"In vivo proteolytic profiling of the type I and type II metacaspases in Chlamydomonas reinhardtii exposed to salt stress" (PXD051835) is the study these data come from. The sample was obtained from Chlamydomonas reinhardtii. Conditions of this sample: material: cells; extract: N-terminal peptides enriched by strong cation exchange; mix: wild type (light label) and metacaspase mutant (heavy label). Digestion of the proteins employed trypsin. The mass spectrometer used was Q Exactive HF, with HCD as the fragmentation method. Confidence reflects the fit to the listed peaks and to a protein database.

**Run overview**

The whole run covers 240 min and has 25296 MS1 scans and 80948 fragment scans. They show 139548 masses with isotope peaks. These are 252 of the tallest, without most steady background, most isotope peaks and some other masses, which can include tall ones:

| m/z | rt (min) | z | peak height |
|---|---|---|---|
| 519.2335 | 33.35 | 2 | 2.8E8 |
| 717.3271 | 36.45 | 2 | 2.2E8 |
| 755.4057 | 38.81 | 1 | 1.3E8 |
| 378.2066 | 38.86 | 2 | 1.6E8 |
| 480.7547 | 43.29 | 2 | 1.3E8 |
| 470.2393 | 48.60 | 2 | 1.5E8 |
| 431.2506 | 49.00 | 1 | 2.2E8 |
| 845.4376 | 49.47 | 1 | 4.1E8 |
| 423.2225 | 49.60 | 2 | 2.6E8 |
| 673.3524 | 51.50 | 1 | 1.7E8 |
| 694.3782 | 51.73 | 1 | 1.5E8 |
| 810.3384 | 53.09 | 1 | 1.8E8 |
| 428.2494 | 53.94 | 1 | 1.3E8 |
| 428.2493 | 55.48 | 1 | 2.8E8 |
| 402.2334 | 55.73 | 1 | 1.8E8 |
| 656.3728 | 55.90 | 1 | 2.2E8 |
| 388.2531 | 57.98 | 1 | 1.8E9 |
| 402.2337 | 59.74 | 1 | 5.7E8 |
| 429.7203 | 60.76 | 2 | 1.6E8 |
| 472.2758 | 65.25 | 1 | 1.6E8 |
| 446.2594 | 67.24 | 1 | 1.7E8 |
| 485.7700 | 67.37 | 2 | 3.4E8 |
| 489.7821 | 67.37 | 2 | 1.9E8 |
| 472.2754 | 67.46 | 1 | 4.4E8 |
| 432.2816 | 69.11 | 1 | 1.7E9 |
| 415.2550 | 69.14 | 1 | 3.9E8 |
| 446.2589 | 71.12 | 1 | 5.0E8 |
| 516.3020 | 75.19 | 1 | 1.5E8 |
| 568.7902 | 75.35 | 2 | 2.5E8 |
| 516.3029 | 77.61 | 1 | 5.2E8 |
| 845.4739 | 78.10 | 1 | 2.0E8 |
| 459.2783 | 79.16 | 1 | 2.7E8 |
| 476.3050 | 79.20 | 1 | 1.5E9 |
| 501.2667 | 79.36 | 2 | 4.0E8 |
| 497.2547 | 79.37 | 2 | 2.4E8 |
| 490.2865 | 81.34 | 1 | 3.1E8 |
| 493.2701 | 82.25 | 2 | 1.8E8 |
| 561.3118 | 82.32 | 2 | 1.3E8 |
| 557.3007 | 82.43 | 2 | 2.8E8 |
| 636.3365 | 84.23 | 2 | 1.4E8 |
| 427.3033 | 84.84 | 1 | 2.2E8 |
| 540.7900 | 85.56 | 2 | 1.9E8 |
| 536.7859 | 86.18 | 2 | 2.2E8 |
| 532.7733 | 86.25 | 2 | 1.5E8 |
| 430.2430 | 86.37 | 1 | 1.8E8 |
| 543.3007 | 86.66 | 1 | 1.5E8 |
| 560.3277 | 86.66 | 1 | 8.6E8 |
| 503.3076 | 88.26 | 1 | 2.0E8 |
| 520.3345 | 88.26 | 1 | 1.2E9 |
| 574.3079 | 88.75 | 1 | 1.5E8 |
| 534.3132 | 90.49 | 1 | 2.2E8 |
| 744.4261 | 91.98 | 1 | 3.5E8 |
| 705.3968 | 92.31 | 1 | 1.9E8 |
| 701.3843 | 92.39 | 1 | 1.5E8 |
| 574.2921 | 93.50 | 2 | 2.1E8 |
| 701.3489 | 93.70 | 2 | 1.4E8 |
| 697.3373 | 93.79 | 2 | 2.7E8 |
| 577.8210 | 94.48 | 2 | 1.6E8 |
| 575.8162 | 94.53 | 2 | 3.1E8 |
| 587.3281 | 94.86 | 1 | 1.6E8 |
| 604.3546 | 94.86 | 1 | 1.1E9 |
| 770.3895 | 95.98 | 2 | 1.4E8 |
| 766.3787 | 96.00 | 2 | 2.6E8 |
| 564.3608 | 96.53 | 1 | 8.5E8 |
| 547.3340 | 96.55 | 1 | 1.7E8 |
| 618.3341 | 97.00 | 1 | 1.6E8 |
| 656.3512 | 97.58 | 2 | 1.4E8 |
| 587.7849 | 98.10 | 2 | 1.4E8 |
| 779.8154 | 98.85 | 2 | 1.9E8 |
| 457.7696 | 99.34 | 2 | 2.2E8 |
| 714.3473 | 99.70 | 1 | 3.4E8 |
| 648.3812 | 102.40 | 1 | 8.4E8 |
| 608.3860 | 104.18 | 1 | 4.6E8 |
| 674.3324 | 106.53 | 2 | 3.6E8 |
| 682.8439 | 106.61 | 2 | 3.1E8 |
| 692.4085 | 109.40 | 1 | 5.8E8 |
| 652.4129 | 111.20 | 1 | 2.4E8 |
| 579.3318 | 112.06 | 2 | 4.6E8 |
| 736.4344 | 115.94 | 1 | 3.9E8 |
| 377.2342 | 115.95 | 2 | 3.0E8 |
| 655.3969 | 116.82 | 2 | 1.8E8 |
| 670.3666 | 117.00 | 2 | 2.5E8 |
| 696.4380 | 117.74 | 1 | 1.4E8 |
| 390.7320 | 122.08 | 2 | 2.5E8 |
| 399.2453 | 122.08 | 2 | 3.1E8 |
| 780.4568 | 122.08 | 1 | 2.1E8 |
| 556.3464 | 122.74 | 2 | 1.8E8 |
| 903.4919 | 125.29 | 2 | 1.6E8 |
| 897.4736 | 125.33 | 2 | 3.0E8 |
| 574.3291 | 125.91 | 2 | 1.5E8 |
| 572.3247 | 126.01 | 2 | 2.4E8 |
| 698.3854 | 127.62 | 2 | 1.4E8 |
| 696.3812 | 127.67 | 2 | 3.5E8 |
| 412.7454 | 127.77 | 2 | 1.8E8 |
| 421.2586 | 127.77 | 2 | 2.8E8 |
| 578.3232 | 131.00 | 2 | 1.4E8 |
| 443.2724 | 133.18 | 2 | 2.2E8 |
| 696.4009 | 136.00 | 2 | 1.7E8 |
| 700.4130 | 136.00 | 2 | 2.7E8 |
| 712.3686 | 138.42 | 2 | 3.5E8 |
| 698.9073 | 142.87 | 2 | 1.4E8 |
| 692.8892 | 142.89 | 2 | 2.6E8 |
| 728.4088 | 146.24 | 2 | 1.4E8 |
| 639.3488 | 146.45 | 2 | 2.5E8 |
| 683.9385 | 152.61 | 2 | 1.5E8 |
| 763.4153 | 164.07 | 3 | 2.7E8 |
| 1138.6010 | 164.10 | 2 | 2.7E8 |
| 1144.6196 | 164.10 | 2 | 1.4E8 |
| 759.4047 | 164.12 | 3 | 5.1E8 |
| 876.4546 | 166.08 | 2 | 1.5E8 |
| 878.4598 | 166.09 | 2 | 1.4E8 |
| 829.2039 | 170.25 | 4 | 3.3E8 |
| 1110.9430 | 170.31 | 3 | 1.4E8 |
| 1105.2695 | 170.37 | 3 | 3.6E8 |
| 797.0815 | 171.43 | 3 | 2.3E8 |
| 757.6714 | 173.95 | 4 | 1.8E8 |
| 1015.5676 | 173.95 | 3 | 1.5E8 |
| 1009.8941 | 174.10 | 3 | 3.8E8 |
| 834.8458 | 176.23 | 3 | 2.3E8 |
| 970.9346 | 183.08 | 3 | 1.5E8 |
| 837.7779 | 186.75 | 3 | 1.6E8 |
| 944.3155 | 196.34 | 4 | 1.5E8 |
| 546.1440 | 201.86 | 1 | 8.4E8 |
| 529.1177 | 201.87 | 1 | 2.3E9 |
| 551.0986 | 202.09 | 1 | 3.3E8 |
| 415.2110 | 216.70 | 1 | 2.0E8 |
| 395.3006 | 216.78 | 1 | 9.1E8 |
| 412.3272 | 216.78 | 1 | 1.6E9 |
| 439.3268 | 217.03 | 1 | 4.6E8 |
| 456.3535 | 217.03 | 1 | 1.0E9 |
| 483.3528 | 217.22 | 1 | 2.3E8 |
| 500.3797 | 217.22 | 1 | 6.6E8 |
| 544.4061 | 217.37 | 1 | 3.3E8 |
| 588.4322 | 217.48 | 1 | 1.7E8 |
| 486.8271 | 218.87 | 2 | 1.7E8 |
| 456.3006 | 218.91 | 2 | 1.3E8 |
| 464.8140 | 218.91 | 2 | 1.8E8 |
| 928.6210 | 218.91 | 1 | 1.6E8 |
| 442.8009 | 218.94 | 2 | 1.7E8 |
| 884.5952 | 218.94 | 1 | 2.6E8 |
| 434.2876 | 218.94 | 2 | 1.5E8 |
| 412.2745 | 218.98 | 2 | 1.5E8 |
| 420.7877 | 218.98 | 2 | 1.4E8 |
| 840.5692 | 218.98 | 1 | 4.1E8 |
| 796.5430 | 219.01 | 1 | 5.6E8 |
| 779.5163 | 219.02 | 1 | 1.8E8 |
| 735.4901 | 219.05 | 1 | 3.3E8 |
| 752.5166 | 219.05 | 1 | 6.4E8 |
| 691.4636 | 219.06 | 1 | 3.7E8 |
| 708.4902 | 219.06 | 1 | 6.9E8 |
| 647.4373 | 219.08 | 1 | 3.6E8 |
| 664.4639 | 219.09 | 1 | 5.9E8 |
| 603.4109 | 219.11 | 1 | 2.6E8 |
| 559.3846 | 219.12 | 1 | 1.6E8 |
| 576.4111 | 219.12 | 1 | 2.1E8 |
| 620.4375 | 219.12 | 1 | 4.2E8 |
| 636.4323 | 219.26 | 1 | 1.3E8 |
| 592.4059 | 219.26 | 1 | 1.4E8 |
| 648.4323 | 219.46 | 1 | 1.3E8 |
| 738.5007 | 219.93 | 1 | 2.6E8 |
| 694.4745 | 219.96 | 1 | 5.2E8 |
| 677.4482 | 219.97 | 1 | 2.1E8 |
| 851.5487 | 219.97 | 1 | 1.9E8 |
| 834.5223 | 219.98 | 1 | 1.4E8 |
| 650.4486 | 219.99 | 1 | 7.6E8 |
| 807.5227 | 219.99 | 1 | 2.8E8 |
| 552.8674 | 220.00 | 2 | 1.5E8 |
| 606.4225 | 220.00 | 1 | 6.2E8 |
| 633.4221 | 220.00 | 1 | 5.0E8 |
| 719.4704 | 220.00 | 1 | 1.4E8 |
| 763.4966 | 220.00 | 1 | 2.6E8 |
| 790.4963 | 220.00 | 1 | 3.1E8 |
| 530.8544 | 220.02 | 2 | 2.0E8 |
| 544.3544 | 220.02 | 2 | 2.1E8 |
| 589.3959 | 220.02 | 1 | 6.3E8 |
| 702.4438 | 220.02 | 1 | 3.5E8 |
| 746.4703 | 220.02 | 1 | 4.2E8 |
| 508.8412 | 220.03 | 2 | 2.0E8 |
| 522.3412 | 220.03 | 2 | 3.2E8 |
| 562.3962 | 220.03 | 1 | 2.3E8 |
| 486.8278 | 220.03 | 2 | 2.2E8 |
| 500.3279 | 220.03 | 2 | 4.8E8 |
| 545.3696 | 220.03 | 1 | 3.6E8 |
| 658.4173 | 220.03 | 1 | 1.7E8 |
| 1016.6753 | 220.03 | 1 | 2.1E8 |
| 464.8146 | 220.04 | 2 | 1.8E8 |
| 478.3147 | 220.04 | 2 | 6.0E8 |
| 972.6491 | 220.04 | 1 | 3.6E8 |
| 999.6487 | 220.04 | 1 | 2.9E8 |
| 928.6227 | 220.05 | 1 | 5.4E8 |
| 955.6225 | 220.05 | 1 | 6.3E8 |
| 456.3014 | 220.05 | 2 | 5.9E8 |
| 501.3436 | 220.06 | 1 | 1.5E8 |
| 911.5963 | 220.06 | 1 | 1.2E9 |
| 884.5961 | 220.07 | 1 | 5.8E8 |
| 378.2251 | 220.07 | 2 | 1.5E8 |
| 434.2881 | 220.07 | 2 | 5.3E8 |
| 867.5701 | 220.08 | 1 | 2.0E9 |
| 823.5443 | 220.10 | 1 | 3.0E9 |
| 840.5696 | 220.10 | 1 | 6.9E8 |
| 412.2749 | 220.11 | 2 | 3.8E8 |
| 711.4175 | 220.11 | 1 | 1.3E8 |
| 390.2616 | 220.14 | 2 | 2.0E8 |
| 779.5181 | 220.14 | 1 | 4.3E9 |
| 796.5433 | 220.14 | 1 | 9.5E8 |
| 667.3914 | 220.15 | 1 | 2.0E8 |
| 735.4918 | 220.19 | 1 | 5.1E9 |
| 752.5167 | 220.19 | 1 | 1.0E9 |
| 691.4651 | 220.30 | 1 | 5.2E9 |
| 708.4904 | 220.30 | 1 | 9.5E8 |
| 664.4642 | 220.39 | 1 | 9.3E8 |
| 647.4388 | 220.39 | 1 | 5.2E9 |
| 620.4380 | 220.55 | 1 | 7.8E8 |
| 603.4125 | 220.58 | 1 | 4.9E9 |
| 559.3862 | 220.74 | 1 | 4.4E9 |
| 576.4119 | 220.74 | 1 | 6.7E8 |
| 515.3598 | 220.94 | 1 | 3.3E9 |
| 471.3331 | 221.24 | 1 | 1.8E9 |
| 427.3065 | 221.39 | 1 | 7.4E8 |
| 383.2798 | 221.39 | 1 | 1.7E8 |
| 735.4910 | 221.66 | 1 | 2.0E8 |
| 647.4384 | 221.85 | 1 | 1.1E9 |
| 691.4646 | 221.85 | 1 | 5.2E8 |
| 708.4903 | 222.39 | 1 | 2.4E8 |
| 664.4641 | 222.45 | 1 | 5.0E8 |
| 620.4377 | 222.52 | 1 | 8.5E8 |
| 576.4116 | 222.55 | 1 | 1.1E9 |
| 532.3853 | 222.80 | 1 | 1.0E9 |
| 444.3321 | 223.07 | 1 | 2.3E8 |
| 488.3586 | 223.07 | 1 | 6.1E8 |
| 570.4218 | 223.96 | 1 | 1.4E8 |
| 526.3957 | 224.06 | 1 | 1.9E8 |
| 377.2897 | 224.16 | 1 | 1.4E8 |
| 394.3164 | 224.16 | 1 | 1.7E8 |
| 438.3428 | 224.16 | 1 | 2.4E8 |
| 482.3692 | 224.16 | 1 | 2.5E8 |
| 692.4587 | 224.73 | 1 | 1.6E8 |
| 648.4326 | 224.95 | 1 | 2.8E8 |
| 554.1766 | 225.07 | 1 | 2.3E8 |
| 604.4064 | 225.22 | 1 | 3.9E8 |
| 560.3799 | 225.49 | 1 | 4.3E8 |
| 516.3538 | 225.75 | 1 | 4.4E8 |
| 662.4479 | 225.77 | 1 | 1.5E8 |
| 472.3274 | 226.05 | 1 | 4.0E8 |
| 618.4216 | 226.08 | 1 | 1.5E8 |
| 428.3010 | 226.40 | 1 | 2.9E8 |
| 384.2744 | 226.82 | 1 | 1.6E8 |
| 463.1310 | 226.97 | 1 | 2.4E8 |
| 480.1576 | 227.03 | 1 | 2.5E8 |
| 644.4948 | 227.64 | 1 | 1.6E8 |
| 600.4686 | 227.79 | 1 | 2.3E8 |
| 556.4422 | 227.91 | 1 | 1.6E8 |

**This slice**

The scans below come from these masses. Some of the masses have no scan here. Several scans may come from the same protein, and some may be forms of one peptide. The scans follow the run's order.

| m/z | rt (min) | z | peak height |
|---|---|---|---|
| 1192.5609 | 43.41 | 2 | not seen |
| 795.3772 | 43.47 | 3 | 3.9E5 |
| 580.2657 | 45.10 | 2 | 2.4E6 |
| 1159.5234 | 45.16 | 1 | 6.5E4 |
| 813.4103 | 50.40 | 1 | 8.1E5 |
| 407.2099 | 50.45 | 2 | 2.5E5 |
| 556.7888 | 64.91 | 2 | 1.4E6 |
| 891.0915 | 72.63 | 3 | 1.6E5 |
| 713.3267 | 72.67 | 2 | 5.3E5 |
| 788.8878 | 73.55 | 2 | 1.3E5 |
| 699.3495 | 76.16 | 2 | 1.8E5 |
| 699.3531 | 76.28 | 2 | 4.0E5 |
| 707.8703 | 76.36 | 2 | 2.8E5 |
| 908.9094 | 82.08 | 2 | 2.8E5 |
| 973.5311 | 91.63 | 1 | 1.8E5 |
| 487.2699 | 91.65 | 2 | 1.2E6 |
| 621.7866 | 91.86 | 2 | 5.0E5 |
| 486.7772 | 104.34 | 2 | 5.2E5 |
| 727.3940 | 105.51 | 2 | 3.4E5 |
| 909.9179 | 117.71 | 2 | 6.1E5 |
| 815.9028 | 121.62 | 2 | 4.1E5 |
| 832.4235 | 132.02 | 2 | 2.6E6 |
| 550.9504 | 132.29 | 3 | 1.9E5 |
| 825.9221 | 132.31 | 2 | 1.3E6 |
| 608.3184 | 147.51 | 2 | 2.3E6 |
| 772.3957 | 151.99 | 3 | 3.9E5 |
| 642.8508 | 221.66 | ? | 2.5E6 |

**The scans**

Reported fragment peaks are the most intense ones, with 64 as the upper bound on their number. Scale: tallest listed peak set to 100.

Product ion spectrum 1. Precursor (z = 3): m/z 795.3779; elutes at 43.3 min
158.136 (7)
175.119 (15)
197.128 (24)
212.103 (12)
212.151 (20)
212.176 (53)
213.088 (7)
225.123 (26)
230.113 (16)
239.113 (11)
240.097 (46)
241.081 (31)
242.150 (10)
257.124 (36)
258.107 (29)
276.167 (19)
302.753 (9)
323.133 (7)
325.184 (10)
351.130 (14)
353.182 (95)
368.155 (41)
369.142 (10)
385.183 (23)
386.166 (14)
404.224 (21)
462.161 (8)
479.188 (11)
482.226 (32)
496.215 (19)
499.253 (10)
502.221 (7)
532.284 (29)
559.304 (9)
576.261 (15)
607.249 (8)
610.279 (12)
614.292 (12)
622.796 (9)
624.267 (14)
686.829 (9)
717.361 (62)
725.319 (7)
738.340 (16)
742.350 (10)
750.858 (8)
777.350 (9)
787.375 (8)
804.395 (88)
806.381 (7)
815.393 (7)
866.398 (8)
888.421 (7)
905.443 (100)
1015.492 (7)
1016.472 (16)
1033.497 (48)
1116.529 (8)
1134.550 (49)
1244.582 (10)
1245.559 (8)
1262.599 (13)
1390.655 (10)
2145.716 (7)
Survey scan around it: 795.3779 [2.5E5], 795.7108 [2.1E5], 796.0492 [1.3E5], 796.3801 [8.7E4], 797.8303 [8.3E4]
Potential peptides:
1. [Gln->pyro-Glu]-QLQEQQQQQQTQTSGQQQTR 0.99
Protein: SET domain-containing protein (CHLRE_10g443100v5, A0A2K3DAL9)
Annotated peaks:
y8: 905.443
b3: 353.182
y7: 804.395
y6: 717.361
y10: 1134.550
y9: 1033.497
internal QE-H2O: 240.097
internal QEQ-H2O: 368.155
internal QQ: 257.124
b4: 482.226
internal QE: 258.107
y4: 532.284
b2: 225.123
a2: 197.128
internal QQQ: 385.183
y3: 404.224
y2: 276.167
y17^2+: 1016.472
internal QT: 230.113
b6: 738.340
y1: 175.119
internal QEQ: 386.166
y11: 1262.599
b5: 610.279
internal QT-H2O: 212.103
y12: 1390.655
y11-H2O: 1244.582
internal LQEQ: 499.253
a3: 325.184
internal LQ: 242.150
y12-H2O^2+: 686.829
y11-H2O^2+: 622.796
y10-H2O: 1116.529
y13-H2O^2+: 750.858
y7-NH3: 787.375
b7: 866.398
y9-H2O: 1015.492
y8-NH3: 888.421

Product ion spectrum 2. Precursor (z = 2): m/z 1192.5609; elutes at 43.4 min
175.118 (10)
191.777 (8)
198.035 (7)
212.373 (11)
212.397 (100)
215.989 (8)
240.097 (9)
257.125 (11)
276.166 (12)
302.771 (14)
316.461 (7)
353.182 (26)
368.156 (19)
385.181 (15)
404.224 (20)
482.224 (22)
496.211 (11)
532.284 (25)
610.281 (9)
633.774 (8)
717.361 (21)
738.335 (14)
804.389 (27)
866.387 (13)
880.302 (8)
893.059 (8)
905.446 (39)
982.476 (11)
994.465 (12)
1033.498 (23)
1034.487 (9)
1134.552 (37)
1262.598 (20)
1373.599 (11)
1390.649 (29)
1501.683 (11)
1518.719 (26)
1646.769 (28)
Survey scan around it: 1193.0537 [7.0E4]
The same neutral mass as scan 1, in a different charge state and at about the same time. Shared peaks include that scan's y4, y6, y7, y8, y9, y10, y11 and y12.
Potential peptides:
1. [Gln->pyro-Glu]-QLQEQQQQQQTQTSGQQQTR 0.99
Protein: SET domain-containing protein (CHLRE_10g443100v5, A0A2K3DAL9)
Annotated peaks:
y8: 905.446
y10: 1134.552
y12: 1390.649
y14: 1646.769
y7: 804.389
y13: 1518.719
b3: 353.182
y4: 532.284
y9: 1033.498
b4: 482.224
y6: 717.361
y11: 1262.598
y3: 404.224
internal QQQ: 385.181
b6: 738.335
b7: 866.387
b8: 994.465
y2: 276.166
y13-NH3: 1501.683
internal QQ: 257.125
y1: 175.118
b5: 610.281

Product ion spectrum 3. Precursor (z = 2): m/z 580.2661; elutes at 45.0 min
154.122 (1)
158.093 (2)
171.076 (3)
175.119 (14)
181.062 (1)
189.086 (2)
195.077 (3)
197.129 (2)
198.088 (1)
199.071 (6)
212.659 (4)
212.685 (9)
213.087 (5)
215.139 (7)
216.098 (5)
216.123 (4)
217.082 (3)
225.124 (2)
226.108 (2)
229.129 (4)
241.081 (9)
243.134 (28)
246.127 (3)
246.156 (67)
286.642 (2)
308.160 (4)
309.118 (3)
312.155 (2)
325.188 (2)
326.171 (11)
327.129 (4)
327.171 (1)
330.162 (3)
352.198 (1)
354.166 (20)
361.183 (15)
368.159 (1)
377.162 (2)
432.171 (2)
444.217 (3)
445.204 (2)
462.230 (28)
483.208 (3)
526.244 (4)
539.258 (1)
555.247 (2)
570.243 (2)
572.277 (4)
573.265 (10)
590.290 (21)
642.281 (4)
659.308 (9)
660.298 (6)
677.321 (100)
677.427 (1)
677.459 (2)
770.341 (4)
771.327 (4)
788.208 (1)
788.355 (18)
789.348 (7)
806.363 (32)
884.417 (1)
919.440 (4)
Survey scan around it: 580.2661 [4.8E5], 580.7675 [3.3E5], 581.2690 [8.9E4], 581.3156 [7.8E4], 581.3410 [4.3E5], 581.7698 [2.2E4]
Potential peptides:
1. [Gln->pyro-Glu]-QELESQTDAR 0.99
Protein: Proline dehydrogenase (CHLRE_01g036850v5, A0A2K3E796)
Annotated peaks:
y6: 677.321
y2: 246.156
y7: 806.363
internal EL: 243.134
y4: 462.230
y5: 590.290
b3: 354.166
y7-H2O: 788.355
y3: 361.183
y1: 175.119
a3: 326.171
y5-NH3: 573.265
b2: 241.081
y6-H2O: 659.308
internal EL-CO: 215.139
y6-NH3: 660.298
internal ES-H2O: 199.071
internal SQ: 216.098
a2: 213.087
y5-H2O: 572.277
y2-NH3: 229.129
y8: 919.440
y6-H2O^2+: 330.162
internal ES: 217.082
b4: 483.208
y4-H2O: 444.217
y1-NH3: 158.093
y5-H2O^2+: 286.642
y4-NH3: 445.204
internal SQTD: 432.171
internal EL-H2O: 225.124
b5: 570.243
internal ES-CO: 189.086
internal SQ-H2O: 198.088

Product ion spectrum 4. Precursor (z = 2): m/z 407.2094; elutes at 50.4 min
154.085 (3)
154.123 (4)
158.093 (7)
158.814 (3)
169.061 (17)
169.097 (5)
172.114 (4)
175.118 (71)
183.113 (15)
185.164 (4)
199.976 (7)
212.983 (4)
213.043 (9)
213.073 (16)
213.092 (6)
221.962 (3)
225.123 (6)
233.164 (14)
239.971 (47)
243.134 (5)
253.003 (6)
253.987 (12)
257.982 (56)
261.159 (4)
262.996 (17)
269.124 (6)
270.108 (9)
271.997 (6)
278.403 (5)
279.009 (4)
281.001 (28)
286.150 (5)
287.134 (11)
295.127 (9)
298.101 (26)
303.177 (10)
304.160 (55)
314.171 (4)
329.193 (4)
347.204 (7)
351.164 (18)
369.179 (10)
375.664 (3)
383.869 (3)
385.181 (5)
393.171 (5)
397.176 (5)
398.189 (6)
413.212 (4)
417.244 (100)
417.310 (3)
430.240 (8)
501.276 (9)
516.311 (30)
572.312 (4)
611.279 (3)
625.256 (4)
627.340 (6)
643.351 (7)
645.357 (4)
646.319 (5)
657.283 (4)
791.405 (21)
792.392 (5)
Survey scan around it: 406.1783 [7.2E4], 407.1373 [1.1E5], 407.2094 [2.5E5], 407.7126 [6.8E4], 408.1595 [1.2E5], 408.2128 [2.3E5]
Potential peptides:
1. [Gln->pyro-Glu]-QGEVIER 0.99
Protein: Cullin family profile domain-containing protein (CHLRE_07g324050v5, A0A2K3DJ87)
Annotated peaks:
y3: 417.244
y1: 175.118
y2: 304.160
y4: 516.311
b3: 298.101
b2: 169.061
y2-NH3: 287.134
a4: 369.179
a3: 270.108
y1-NH3: 158.093
internal IE-H2O: 225.123
y5-H2O: 627.340
internal IE: 243.134
b4: 397.176
y2-H2O: 286.150
y5: 645.357
y5-H2O^2+: 314.171

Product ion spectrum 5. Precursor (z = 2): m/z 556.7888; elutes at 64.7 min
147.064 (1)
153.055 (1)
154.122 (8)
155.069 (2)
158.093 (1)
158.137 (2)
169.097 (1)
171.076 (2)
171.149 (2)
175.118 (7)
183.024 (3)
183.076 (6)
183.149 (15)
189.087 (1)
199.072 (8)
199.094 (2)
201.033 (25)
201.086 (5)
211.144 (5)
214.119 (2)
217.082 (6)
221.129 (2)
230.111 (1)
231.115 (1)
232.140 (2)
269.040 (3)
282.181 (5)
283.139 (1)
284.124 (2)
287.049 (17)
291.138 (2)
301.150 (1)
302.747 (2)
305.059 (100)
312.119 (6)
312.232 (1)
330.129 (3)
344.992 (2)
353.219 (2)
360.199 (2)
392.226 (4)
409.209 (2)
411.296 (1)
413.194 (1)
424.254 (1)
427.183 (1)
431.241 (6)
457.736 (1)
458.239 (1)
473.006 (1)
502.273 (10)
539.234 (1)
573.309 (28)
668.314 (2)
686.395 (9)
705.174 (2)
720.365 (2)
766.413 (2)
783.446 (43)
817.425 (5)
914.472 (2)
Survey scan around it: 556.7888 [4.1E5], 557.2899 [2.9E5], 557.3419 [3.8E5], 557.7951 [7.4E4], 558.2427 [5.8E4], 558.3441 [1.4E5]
Potential peptides:
1. [Acetyl]-ASEPIAAAQGR 0.99
Protein: Acyl-CoA oxidase (CHLRE_16g695100v5, A0A2K3CS90)
Annotated peaks:
y8: 783.446
y6: 573.309
y5: 502.273
y7: 686.395
y1: 175.118
b2-H2O: 183.076
b3-H2O: 312.119
b2: 201.086
internal PIA: 282.181
y8^2+: 392.226
b3: 330.129
y3: 360.199
internal AAA: 214.119
y8-NH3: 766.413
internal PIAA: 353.219
y2: 232.140
y1-NH3: 158.093
internal PIAAA: 424.254
b4: 427.183

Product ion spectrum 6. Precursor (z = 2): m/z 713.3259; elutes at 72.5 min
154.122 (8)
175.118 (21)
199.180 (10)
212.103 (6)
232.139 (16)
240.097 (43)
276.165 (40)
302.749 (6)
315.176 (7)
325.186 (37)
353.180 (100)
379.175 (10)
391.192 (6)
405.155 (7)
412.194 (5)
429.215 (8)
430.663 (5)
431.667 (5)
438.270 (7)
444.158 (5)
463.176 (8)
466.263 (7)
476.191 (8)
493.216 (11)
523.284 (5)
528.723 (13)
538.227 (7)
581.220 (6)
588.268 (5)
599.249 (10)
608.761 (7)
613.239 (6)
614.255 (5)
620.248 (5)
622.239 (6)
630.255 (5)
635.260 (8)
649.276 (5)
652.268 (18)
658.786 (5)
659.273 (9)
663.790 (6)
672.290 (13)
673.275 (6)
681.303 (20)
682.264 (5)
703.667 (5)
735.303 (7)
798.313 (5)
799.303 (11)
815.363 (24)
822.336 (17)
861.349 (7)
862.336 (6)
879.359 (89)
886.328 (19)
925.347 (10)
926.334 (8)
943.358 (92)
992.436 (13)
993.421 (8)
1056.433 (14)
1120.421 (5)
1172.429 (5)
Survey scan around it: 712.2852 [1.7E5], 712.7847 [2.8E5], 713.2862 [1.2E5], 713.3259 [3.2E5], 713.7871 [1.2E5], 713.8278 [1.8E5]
Potential peptides:
1. QQLLGSM[Oxidation]NM[Oxidation]DTR 0.99
Protein: Cytoplasmic dynein 2 heavy chain 1 (DHC1B, Q9SMH5)
Annotated peaks:
b3-NH3: 353.180
y8: 943.358
y8-CH4SO: 879.359
b2-NH3: 240.097
y2: 276.165
y1: 175.118
y7: 886.328
y5: 652.268
y7-CH4SO: 822.336
y9: 1056.433
y9^2+: 528.723
y9-CH4SO: 992.436
y6: 799.303
y8-H2O: 925.347
y8-NH3: 926.334
y8-H2O^2+: 463.176
y4: 538.227
y6-CH4SO: 735.303
b4-NH3: 466.263
y3: 391.192
b5-NH3: 523.284
y5-CH4SO: 588.268

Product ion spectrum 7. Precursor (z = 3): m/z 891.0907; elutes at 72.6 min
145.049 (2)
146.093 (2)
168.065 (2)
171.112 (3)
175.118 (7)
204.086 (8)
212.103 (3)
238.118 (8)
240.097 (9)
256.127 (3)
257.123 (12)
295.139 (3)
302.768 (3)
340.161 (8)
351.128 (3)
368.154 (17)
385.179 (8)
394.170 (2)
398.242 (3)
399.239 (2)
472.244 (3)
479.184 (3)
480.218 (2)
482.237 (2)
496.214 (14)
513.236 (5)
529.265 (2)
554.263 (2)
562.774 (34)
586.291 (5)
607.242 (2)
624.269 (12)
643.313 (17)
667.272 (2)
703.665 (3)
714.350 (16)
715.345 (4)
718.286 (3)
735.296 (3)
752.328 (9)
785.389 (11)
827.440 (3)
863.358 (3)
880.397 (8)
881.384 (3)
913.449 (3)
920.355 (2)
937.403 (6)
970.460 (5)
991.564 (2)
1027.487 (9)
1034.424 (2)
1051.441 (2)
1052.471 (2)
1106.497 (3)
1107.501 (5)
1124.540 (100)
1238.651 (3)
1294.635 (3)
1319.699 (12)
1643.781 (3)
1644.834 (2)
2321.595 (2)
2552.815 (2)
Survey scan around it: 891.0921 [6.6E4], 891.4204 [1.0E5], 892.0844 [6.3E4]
Potential peptides:
1. [Gln->pyro-Glu]-QQQQQQQGGGAGPTGLPGGQAAGGGPAER 0.99
Protein: asparaginase (CHLRE_08g385400v5, A0A2K3DIB9)
Annotated peaks:
y13: 1124.540
y13^2+: 562.774
y7: 643.313
b3: 368.154
y8: 714.350
b4: 496.214
b5: 624.269
internal QQ: 257.123
y9: 785.389
b2: 240.097
y12: 1027.487
b6: 752.328
a3: 340.161
internal GPT-H2O: 238.118
b7: 880.397
internal QQQ: 385.179
y1: 175.118
b8: 937.403
y11: 970.460
y13-NH3: 1107.501
internal QQQQ: 513.236
y6: 586.291
y4: 472.244
b4-NH3: 479.184
a2: 212.103
y15: 1294.635
y10: 913.449
b3-NH3: 351.128
b7-NH3: 863.358
b6-NH3: 735.296
internal GL: 171.112
internal GPT: 256.127
b10: 1051.441
internal PGGQAA: 482.237
b10-NH3: 1034.424
b5-NH3: 607.242
y5: 529.265
y13-NH3^2+: 554.263

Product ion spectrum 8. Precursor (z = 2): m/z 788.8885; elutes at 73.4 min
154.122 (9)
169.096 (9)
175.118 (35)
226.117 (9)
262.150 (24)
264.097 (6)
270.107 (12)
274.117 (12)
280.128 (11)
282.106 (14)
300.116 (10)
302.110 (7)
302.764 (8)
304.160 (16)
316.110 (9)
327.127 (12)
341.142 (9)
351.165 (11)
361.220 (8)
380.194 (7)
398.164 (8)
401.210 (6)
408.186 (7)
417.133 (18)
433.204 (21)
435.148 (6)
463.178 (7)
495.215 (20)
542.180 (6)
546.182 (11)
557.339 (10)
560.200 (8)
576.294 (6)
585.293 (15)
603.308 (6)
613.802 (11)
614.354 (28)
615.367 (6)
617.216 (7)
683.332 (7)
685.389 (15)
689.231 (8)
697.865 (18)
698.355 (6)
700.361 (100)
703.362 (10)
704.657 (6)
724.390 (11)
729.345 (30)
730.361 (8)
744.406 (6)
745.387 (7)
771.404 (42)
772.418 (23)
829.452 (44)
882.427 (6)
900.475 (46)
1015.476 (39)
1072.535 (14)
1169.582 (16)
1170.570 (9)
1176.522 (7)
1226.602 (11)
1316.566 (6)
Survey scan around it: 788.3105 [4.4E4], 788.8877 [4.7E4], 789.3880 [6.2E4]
Potential peptides:
1. [Gln->pyro-Glu]-QAPAGPGDAGSAGPVVSR 0.99
Protein: Uncharacterized protein (CHLRE_09g392208v5, A0A2K3DE88)
Annotated peaks:
y10: 900.475
y9: 829.452
y1: 175.118
y6: 614.354
y2: 262.150
y8: 772.418
internal PAGPGD: 495.215
y16^2+: 697.865
y13: 1169.582
y7: 685.389
y13^2+: 585.293
y12: 1072.535
internal PGD: 270.107
internal GPGD: 327.127
b3: 280.128
y14^2+: 613.802
b4: 351.165
y14: 1226.602
y5: 557.339
internal PAG: 226.117
internal PGDA: 341.142
internal PGDAG: 398.164
y3: 361.220
a5: 380.194
b5: 408.186
y13-H2O^2+: 576.294

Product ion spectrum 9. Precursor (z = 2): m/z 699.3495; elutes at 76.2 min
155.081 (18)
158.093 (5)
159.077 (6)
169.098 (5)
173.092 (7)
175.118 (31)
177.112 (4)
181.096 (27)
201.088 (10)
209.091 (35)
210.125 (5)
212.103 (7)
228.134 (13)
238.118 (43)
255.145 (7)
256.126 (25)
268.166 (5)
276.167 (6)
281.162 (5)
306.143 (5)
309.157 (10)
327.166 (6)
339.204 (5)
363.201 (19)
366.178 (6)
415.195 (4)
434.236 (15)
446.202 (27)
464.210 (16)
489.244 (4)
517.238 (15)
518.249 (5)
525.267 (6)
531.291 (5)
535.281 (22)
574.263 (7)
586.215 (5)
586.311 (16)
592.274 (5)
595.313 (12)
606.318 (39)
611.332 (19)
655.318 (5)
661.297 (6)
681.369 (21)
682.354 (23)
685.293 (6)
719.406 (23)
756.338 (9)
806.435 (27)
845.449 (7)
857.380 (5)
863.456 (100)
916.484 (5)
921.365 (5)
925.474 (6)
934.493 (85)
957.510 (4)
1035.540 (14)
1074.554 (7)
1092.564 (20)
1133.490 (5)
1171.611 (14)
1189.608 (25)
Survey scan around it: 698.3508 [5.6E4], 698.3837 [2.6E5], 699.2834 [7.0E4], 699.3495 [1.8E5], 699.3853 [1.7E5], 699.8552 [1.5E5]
Potential peptides:
1. [Gln->pyro-Glu]-QPPGTAGSLATASTR 0.99
Protein: IQCH-like ATP-grasp domain-containing protein (CHLRE_10g440950v5, A0A2K3DAH7)
Annotated peaks:
y9: 863.456
y10: 934.493
internal PGT-H2O: 238.118
y6: 606.318
b2: 209.091
y1: 175.118
y8: 806.435
b5-H2O: 446.202
a2: 181.096
y13: 1189.608
internal PGT: 256.126
y7: 719.406
y5: 535.281
y12: 1092.564
y3: 363.201
internal PG: 155.081
y13-H2O^2+: 586.311
b5: 464.210
y4: 434.236
b6-H2O: 517.238
y11: 1035.540
y13-H2O: 1171.611
y13^2+: 595.313
internal TA: 173.092
y9-H2O: 845.449
y12-H2O: 1074.554
b7-H2O: 574.263
y2: 276.167
internal PGTA: 327.166
b8-H2O: 661.297
internal GT: 159.077
b7: 592.274
y1-NH3: 158.093
b3: 306.143
y5-NH3: 518.249
y10-H2O: 916.484

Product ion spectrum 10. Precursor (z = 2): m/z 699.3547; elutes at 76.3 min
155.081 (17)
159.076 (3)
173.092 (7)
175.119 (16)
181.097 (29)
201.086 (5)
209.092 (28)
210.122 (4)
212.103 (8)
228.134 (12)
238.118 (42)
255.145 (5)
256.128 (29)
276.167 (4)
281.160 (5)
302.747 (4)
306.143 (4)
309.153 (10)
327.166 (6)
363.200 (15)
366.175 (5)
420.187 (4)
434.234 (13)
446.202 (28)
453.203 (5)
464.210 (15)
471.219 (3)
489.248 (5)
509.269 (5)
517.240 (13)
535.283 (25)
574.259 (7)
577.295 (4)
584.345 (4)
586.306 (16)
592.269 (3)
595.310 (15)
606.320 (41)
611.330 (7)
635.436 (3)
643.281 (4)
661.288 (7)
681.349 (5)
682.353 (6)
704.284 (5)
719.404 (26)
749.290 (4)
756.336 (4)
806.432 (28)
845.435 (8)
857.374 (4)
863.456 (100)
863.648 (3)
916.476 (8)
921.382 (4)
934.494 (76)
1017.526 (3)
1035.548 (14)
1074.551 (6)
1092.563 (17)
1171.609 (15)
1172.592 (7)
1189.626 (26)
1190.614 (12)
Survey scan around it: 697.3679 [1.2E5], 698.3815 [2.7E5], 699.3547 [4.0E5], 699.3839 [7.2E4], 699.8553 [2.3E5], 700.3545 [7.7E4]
The same precursor as scan 9 and at about the same time. Recurring here: that scan's y7, y8, y9, y10, y11, y12, y13 and y13^2+.
Potential peptides:
1. [Gln->pyro-Glu]-QPPGTAGSLATASTR 0.99
Protein: IQCH-like ATP-grasp domain-containing protein (CHLRE_10g440950v5, A0A2K3DAH7)
Annotated peaks:
y9: 863.456
y10: 934.494
internal PGT-H2O: 238.118
y6: 606.320
internal PGT: 256.128
a2: 181.097
b5-H2O: 446.202
b2: 209.092
y8: 806.432
y7: 719.404
y13: 1189.626
y5: 535.283
internal PG: 155.081
y12: 1092.563
y13-H2O^2+: 586.306
y1: 175.119
y13^2+: 595.310
y13-H2O: 1171.609
y3: 363.200
b5: 464.210
y11: 1035.548
y4: 434.234
b6-H2O: 517.240
y10-H2O: 916.476
y9-H2O: 845.435
b7-H2O: 574.259
y13-NH3: 1172.592
internal TA: 173.092
b8-H2O: 661.288
y12-H2O: 1074.551
internal PGTA: 327.166
y11-H2O^2+: 509.269
b3: 306.143
y2: 276.167
b7: 592.269
internal GT: 159.076
internal PGTAGS: 471.219
y11-H2O: 1017.526

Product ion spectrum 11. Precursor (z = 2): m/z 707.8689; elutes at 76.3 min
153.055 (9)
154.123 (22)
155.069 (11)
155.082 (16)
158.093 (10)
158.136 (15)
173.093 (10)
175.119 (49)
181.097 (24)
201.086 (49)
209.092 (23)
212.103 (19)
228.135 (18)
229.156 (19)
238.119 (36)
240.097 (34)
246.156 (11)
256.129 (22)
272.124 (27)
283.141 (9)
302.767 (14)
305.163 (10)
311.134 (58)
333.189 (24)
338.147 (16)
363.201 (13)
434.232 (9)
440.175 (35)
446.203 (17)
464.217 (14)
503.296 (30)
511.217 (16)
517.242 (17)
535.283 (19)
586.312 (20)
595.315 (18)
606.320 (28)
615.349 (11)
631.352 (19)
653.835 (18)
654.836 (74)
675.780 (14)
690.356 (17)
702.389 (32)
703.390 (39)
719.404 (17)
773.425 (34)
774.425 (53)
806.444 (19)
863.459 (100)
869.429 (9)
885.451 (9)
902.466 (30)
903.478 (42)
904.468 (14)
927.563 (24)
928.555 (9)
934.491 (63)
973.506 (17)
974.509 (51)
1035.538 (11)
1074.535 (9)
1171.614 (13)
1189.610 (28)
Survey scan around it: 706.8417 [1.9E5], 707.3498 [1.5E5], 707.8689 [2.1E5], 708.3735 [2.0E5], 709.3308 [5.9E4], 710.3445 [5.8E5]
Compared with scan 10, this peptide measures about 17.03 Da heavier. The peaks in common include scan 10's y6, y7, y8, y9, y10, y11, y13 and y13^2+.
Potential peptides:
1. QPPGTAGSLATASTR 0.99
Protein: IQCH-like ATP-grasp domain-containing protein (CHLRE_10g440950v5, A0A2K3DAH7)
Annotated peaks:
y9: 863.459
y10: 934.491
y1: 175.119
internal PGT-H2O: 238.119
y7-NH3: 702.389
y13: 1189.610
y6: 606.320
b2-NH3: 209.092
internal PGT: 256.129
y13-H2O^2+: 586.312
y5: 535.283
y8: 806.444
y13^2+: 595.315
y7: 719.404
b5-NH3: 464.217
y13-H2O: 1171.614
y3: 363.201
y11: 1035.538
y1-NH3: 158.093
b3-H2O: 305.163
y12-H2O: 1074.535
y4: 434.232

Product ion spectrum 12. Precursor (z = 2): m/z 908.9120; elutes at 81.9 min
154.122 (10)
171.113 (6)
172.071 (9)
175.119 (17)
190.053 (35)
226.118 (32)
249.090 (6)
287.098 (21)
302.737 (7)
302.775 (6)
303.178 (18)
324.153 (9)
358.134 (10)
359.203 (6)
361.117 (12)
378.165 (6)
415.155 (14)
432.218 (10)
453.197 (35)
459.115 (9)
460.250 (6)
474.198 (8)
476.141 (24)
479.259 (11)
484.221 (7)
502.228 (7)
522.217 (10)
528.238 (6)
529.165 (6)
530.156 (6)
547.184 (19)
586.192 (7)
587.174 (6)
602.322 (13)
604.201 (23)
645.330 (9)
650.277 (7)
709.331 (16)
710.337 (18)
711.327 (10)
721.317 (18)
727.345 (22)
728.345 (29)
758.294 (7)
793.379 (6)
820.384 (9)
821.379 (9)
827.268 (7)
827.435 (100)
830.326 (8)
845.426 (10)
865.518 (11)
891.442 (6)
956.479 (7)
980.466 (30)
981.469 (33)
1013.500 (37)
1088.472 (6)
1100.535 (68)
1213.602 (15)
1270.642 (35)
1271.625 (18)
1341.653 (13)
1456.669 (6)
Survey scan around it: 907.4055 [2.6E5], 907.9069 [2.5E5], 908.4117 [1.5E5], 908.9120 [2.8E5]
Potential peptides:
1. [Acetyl]-M[Oxidation]NGDAGLSGEPQGLEQR 0.99
Protein: Uncharacterized protein (CHLRE_14g625650v5, A0A2K3CYB7)
Annotated peaks:
y7: 827.435
y10: 1100.535
y9: 1013.500
y12: 1270.642
b1: 190.053
internal PQ: 226.118
b4: 476.141
b6: 604.201
internal NGD: 287.098
b5: 547.184
y2: 303.178
y1: 175.119
y11: 1213.602
y5: 602.322
y13: 1341.653
b3: 361.117
y3: 432.218
internal NGDA: 358.134
internal NG: 172.071
b4-NH3: 459.115
y8: 956.479
b6-H2O: 586.192
b5-NH3: 530.156
internal GL: 171.113
b6-NH3: 587.174
b5-H2O: 529.165

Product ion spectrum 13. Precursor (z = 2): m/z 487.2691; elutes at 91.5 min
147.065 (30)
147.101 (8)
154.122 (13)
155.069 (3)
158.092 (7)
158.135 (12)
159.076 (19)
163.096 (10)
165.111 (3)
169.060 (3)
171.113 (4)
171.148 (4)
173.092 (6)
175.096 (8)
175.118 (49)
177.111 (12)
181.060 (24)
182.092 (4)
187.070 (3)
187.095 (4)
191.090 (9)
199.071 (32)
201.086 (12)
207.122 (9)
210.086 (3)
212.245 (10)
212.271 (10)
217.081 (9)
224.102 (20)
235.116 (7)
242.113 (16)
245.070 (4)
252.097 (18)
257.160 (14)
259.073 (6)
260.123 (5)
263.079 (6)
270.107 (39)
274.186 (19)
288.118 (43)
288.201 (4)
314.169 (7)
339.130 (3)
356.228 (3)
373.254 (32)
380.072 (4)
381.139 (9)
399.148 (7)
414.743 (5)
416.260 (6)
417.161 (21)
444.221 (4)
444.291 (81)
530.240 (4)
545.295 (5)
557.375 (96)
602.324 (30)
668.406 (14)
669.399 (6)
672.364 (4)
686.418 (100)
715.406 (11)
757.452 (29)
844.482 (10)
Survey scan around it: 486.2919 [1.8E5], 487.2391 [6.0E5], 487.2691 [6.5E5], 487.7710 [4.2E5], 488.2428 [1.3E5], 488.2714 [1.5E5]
Potential peptides:
1. [Acetyl]-SSAELAVVR 0.99
Protein: Uncharacterized protein (CHLRE_01g014950v5, A0A2K3E5V7)
Annotated peaks:
y6: 686.418
y5: 557.375
y4: 444.291
y1: 175.118
b3: 288.118
b3-H2O: 270.107
y3: 373.254
b2-H2O: 199.071
y7: 757.452
b4: 417.161
internal SA: 159.076
y2: 274.186
y6-H2O: 668.406
y2-NH3: 257.160
internal AE: 201.086
y8: 844.482
b2: 217.081
b4-H2O: 399.148
y1-NH3: 158.092
internal AEL: 314.169
internal AE-CO: 173.092
a3: 260.123
b5: 530.240
internal AV: 171.113
y3-NH3: 356.228

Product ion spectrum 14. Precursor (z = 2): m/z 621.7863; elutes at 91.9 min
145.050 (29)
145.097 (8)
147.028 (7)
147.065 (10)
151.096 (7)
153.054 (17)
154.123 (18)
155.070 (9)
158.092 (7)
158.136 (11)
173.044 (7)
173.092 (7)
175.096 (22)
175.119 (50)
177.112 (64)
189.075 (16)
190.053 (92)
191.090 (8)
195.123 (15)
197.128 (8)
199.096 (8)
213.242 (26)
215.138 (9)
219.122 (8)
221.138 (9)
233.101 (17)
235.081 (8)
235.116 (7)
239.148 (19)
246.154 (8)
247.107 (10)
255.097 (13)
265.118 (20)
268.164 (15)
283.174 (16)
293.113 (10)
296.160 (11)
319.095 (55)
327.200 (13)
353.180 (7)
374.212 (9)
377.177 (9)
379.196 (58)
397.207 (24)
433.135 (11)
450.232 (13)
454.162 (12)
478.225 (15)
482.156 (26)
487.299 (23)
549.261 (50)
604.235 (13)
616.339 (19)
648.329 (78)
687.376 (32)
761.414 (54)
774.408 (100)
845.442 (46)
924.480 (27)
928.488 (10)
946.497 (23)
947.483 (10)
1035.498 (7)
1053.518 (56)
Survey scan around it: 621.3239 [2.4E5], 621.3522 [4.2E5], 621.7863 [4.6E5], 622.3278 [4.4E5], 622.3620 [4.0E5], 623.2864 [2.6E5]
Potential peptides:
1. [Acetyl]-M[Oxidation]EYIVATSDR 0.99
Protein: Uncharacterized protein (CHLRE_14g618200v5, A0A2K3CXS3)
Annotated peaks:
b1: 190.053
y6: 648.329
y9: 1053.518
b2: 319.095
y7: 761.414
y5: 549.261
y1: 175.119
y8: 924.480
b3: 482.156
y4: 478.225
b2-CH4SO: 255.097
a3: 454.162
y3: 377.177
y1-NH3: 158.092

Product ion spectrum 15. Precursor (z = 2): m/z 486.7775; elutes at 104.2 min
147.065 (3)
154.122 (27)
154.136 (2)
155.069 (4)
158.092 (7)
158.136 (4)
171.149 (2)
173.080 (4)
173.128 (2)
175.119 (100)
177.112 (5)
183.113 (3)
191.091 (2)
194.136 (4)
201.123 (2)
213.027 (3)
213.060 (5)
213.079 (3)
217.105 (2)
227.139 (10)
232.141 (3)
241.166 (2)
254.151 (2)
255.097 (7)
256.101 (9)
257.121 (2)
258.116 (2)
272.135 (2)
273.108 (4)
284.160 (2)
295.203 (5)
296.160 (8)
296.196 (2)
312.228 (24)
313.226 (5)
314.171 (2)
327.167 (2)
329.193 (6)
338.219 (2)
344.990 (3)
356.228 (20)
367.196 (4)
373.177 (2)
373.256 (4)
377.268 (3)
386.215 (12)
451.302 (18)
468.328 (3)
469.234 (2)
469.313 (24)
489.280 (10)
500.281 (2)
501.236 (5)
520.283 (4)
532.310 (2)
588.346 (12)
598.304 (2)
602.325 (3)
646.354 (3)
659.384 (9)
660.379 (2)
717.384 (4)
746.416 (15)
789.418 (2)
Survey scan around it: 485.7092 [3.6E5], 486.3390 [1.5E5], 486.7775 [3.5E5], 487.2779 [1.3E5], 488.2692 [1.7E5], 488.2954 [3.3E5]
Potential peptides:
1. [Acetyl]-ALSAVSINR 0.80
Protein: UBC core domain-containing protein (CHLRE_13g570300v5, A0A2K3CZL5), if the peptide is right
Annotated peaks:
y1: 175.119
y7: 746.416
y5: 588.346
y4: 489.280
b2: 227.139
y6: 659.384
b3-H2O: 296.160
y1-NH3: 158.092
b4-H2O: 367.196
y2-NH3: 272.135
b3: 314.171

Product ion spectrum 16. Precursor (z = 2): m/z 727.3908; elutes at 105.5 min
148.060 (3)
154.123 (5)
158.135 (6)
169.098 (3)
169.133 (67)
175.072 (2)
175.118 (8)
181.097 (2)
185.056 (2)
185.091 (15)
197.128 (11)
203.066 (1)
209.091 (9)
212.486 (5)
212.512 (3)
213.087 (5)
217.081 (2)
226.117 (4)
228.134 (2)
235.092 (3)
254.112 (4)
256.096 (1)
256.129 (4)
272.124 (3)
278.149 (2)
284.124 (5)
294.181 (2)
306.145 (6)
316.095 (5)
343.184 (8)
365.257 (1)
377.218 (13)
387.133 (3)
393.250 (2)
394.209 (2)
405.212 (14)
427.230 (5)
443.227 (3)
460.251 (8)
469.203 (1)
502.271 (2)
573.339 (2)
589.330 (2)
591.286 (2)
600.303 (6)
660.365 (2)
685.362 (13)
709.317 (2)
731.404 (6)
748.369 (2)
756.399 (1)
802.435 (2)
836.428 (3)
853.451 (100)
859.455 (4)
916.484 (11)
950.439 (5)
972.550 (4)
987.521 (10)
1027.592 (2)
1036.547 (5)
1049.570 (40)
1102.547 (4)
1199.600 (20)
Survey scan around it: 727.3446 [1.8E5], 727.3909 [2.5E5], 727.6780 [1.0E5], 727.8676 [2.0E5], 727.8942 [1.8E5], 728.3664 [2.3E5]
Potential peptides:
1. [Gln->pyro-Glu]-QPPVPVPAPQPSTR 0.99
Protein: Histone-lysine N-methyltransferase (CHLRE_07g322450v5, A0A2K3DJ44)
Annotated peaks:
y8: 853.451
internal PV-CO: 169.133
y10: 1049.570
internal PS: 185.091
b4: 405.212
y6: 685.362
a4: 377.218
internal PV: 197.128
b2: 209.091
y4: 460.251
y1: 175.118
b3: 306.145
y8^2+: 427.230
internal PQ: 226.117
internal PA: 169.098
y8-NH3: 836.428
y4-NH3: 443.227
b5: 502.271
internal PVPV: 393.250
internal PAPQ: 394.209
internal PPV: 294.181
a2: 181.097
a3: 278.149
y7: 756.399

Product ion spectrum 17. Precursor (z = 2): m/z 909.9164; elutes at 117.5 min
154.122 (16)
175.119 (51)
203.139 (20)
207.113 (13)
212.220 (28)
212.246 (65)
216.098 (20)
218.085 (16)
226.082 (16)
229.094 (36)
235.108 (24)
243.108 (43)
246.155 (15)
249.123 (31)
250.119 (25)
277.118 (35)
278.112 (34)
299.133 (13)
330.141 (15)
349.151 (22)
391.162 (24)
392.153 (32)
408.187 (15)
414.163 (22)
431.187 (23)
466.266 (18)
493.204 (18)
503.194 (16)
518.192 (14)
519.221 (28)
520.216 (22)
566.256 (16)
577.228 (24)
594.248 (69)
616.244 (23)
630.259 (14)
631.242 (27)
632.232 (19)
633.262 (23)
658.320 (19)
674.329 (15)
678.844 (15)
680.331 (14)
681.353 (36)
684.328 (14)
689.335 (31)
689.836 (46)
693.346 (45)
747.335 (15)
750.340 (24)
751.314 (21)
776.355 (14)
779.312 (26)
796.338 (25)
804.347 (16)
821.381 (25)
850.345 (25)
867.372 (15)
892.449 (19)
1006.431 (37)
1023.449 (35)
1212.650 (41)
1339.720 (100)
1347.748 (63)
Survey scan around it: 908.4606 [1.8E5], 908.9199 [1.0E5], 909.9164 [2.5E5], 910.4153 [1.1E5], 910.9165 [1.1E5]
Potential peptides: no peptide assigned

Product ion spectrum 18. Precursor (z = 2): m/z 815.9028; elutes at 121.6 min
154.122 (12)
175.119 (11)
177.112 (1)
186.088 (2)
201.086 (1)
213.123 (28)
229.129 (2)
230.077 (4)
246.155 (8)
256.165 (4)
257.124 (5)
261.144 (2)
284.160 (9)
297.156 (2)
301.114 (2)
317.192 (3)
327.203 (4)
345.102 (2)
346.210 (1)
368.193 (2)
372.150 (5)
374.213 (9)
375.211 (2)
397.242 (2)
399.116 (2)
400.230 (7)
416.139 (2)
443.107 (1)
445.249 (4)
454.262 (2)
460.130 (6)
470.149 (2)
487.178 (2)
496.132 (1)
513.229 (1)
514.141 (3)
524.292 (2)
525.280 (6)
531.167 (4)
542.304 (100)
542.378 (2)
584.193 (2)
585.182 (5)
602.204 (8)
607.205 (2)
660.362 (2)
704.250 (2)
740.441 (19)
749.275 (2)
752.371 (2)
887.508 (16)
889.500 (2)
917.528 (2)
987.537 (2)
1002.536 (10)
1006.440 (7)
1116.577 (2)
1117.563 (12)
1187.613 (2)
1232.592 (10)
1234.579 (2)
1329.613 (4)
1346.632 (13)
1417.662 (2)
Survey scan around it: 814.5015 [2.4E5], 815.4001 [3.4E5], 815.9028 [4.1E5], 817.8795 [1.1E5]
Potential peptides: none found

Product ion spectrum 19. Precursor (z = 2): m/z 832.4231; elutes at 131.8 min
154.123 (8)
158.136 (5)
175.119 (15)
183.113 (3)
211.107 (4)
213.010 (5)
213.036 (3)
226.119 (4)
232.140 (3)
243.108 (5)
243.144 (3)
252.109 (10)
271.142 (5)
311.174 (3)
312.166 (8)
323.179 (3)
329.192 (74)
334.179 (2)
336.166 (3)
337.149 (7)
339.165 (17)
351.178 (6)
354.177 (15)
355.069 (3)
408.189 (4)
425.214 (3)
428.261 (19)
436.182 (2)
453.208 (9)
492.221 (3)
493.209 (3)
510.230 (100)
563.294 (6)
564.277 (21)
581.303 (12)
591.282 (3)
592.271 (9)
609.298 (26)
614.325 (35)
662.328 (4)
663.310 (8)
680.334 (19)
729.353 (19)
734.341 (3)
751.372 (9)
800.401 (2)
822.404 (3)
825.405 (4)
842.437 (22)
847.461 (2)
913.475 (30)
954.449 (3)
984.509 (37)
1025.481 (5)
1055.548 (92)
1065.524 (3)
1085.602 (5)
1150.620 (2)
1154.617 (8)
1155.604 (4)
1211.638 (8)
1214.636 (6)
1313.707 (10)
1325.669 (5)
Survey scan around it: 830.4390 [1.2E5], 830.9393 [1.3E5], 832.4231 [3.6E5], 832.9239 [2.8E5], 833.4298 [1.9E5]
Potential peptides:
1. [Gln->pyro-Glu]-QVQNGVAAALDGEVPGR 0.99
Protein: Lipid-binding serum glycoprotein C-terminal domain-containing protein (CHLRE_06g278122v5, A0A2K3DNW6)
Annotated peaks:
b5: 510.230
y11: 1055.548
y3: 329.192
y10: 984.509
y6: 614.325
y9: 913.475
b6: 609.298
y8: 842.437
y7: 729.353
b7: 680.334
y4: 428.261
b3: 339.165
y1: 175.119
a6: 581.303
b8: 751.372
b4: 453.208
b6-NH3: 592.271
b7-NH3: 663.310
y13: 1211.638
y3-NH3: 312.166
y12: 1154.617
internal QN: 243.108
y14: 1325.669
internal NGV: 271.142
b7-H2O: 662.328
y8-NH3: 825.405
b2: 211.107
b9: 822.404
b8-NH3: 734.341
b6-H2O: 591.282
a4: 425.214
a2: 183.113
a3: 311.174
y2: 232.140
b5-H2O: 492.221
b4-NH3: 436.182

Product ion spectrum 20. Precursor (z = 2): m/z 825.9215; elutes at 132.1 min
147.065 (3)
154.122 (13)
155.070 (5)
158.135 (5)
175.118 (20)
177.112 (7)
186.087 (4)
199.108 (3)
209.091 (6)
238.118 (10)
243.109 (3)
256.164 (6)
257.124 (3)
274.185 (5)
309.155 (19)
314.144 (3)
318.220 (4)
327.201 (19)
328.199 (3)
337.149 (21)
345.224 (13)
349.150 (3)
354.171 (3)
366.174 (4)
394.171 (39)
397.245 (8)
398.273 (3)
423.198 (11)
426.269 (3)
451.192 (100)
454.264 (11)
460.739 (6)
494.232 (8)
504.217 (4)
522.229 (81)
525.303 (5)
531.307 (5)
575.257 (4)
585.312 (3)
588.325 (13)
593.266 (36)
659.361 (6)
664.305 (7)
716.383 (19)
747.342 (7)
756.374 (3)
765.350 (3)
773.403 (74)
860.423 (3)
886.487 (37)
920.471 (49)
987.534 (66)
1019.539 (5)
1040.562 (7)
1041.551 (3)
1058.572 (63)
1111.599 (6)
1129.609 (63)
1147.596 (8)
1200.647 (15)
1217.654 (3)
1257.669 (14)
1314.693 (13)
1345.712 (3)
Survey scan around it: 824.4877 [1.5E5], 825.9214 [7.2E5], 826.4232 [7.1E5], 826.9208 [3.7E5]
Potential peptides:
1. [Gln->pyro-Glu]-QPGAGGAAATLGGAGWAVR 0.99
Protein: Bacterial surface antigen (D15) domain-containing protein (CHLRE_06g308900v5, A0A2K3DRJ6)
Annotated peaks:
b6: 451.192
b7: 522.229
y8: 773.403
y10: 987.534
y12: 1129.609
y11: 1058.572
b5: 394.171
y9: 886.487
b8: 593.266
b4: 337.149
y1: 175.118
a4: 309.155
y7: 716.383
y13: 1200.647
y14: 1257.669
y5: 588.325
y15: 1314.693
y3: 345.224
a6: 423.198
a3: 238.118
a7: 494.232
b9: 664.305
b10-H2O: 747.342
y11-H2O: 1040.562
b2: 209.091
y6: 659.361
y12-H2O: 1111.599
y2: 274.185
y4: 531.307
internal GAG: 186.087
b7-H2O: 504.217
a5: 366.174
b8-H2O: 575.257
y3-NH3: 328.199
b10: 765.350
internal GAGG: 243.109
b11-H2O: 860.423
y8-NH3: 756.374
y11-NH3: 1041.551
internal AGGA: 257.124

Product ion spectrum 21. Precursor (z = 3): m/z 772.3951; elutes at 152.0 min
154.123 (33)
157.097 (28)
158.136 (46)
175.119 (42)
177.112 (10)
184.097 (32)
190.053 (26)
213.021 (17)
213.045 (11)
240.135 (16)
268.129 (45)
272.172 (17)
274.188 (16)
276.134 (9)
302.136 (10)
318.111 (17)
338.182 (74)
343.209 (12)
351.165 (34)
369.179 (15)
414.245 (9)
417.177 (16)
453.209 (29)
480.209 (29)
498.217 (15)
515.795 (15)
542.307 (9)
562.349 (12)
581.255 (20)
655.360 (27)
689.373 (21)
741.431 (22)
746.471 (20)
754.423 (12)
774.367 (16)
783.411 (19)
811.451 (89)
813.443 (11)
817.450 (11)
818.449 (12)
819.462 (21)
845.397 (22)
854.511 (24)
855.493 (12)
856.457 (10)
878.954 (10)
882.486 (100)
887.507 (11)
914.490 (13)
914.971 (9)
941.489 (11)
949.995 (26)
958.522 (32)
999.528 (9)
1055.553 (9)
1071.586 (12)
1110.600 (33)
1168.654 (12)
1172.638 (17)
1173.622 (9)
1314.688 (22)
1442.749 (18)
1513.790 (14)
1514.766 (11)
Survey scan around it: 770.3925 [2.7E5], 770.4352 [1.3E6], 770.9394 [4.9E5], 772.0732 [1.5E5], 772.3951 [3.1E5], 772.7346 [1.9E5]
Potential peptides:
1. [Acetyl]-M[Oxidation]QVAAGSDGIQKLLAAEAEAQR 0.90
Protein: V-type proton ATPase subunit G (CHLRE_11g468550v5, A8JC42)
Annotated peaks:
y1: 175.119
y12-H2O^2+: 655.360
y19^2+: 949.995
b1: 190.053
y8: 845.397
b2: 318.111
y7: 774.367
b3: 417.177
y18^2+: 914.490
y10: 1071.586
y19-NH3^2+: 941.489
y17^2+: 878.954
y20^2+: 999.528

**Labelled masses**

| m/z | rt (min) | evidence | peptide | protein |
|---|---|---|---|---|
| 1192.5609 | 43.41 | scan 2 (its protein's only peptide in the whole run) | [Gln->pyro-Glu]-QLQEQQQQQQTQTSGQQQTR | SET domain-containing protein (A0A2K3DAL9) (rests on one peptide) |
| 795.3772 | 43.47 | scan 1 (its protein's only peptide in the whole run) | [Gln->pyro-Glu]-QLQEQQQQQQTQTSGQQQTR | SET domain-containing protein (A0A2K3DAL9) (rests on one peptide) |
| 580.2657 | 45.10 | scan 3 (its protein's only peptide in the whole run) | [Gln->pyro-Glu]-QELESQTDAR | Proline dehydrogenase (A0A2K3E796) (rests on one peptide) |
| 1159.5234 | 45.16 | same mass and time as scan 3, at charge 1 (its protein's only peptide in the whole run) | [Gln->pyro-Glu]-QELESQTDAR | Proline dehydrogenase (A0A2K3E796) (rests on one peptide) |
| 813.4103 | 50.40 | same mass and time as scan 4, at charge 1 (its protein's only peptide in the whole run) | [Gln->pyro-Glu]-QGEVIER | Cullin family profile domain-containing protein (A0A2K3DJ87) (rests on one peptide) |
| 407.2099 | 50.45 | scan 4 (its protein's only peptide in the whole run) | [Gln->pyro-Glu]-QGEVIER | Cullin family profile domain-containing protein (A0A2K3DJ87) (rests on one peptide) |
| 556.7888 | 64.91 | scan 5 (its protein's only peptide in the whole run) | [Acetyl]-ASEPIAAAQGR | Acyl-CoA oxidase (A0A2K3CS90) (rests on one peptide) |
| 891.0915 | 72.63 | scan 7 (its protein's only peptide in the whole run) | [Gln->pyro-Glu]-QQQQQQQGGGAGPTGLPGGQAAGGGPAER | asparaginase (A0A2K3DIB9) (rests on one peptide) |
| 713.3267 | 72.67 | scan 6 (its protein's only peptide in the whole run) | QQLLGSM[Oxidation]NM[Oxidation]DTR | DHC1B (rests on one peptide) |
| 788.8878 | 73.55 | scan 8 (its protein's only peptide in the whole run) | [Gln->pyro-Glu]-QAPAGPGDAGSAGPVVSR | Uncharacterized protein (A0A2K3DE88) (rests on one peptide) |
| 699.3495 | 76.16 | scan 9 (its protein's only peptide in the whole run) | [Gln->pyro-Glu]-QPPGTAGSLATASTR | IQCH-like ATP-grasp domain-containing protein (A0A2K3DAH7) (rests on one peptide) |
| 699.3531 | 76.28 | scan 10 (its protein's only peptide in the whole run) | [Gln->pyro-Glu]-QPPGTAGSLATASTR | IQCH-like ATP-grasp domain-containing protein (A0A2K3DAH7) (rests on one peptide) |
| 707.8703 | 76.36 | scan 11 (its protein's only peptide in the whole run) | QPPGTAGSLATASTR | IQCH-like ATP-grasp domain-containing protein (A0A2K3DAH7) (rests on one peptide) |
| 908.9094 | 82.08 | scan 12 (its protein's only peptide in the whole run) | [Acetyl]-M[Oxidation]NGDAGLSGEPQGLEQR | Uncharacterized protein (A0A2K3CYB7) (rests on one peptide) |
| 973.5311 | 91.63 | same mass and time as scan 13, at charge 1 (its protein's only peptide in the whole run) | [Acetyl]-SSAELAVVR | Uncharacterized protein (A0A2K3E5V7) (rests on one peptide) |
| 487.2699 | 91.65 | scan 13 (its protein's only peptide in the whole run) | [Acetyl]-SSAELAVVR | Uncharacterized protein (A0A2K3E5V7) (rests on one peptide) |
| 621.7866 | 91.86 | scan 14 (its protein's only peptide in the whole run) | [Acetyl]-M[Oxidation]EYIVATSDR | Uncharacterized protein (A0A2K3CXS3) (rests on one peptide) |
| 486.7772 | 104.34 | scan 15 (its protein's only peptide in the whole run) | [Acetyl]-ALSAVSINR (uncertain) | UBC core domain-containing protein (A0A2K3CZL5), if the peptide is right (rests on one peptide) |
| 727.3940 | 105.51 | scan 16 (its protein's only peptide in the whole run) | [Gln->pyro-Glu]-QPPVPVPAPQPSTR | Histone-lysine N-methyltransferase (A0A2K3DJ44) (rests on one peptide) |
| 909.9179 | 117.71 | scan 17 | unlabelled | - |
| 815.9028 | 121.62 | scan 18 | unlabelled | - |
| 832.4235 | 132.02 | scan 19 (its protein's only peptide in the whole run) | [Gln->pyro-Glu]-QVQNGVAAALDGEVPGR | Lipid-binding serum glycoprotein C-terminal domain-containing protein (A0A2K3DNW6) (rests on one peptide) |
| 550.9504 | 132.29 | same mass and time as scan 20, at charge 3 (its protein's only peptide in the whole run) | [Gln->pyro-Glu]-QPGAGGAAATLGGAGWAVR | Bacterial surface antigen (D15) domain-containing protein (A0A2K3DRJ6) (rests on one peptide) |
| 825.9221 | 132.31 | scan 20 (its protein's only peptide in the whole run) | [Gln->pyro-Glu]-QPGAGGAAATLGGAGWAVR | Bacterial surface antigen (D15) domain-containing protein (A0A2K3DRJ6) (rests on one peptide) |
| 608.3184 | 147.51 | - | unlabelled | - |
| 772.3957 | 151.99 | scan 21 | [Acetyl]-M[Oxidation]QVAAGSDGIQKLLAAEAEAQR | V-type proton ATPase subunit G (A8JC42) |
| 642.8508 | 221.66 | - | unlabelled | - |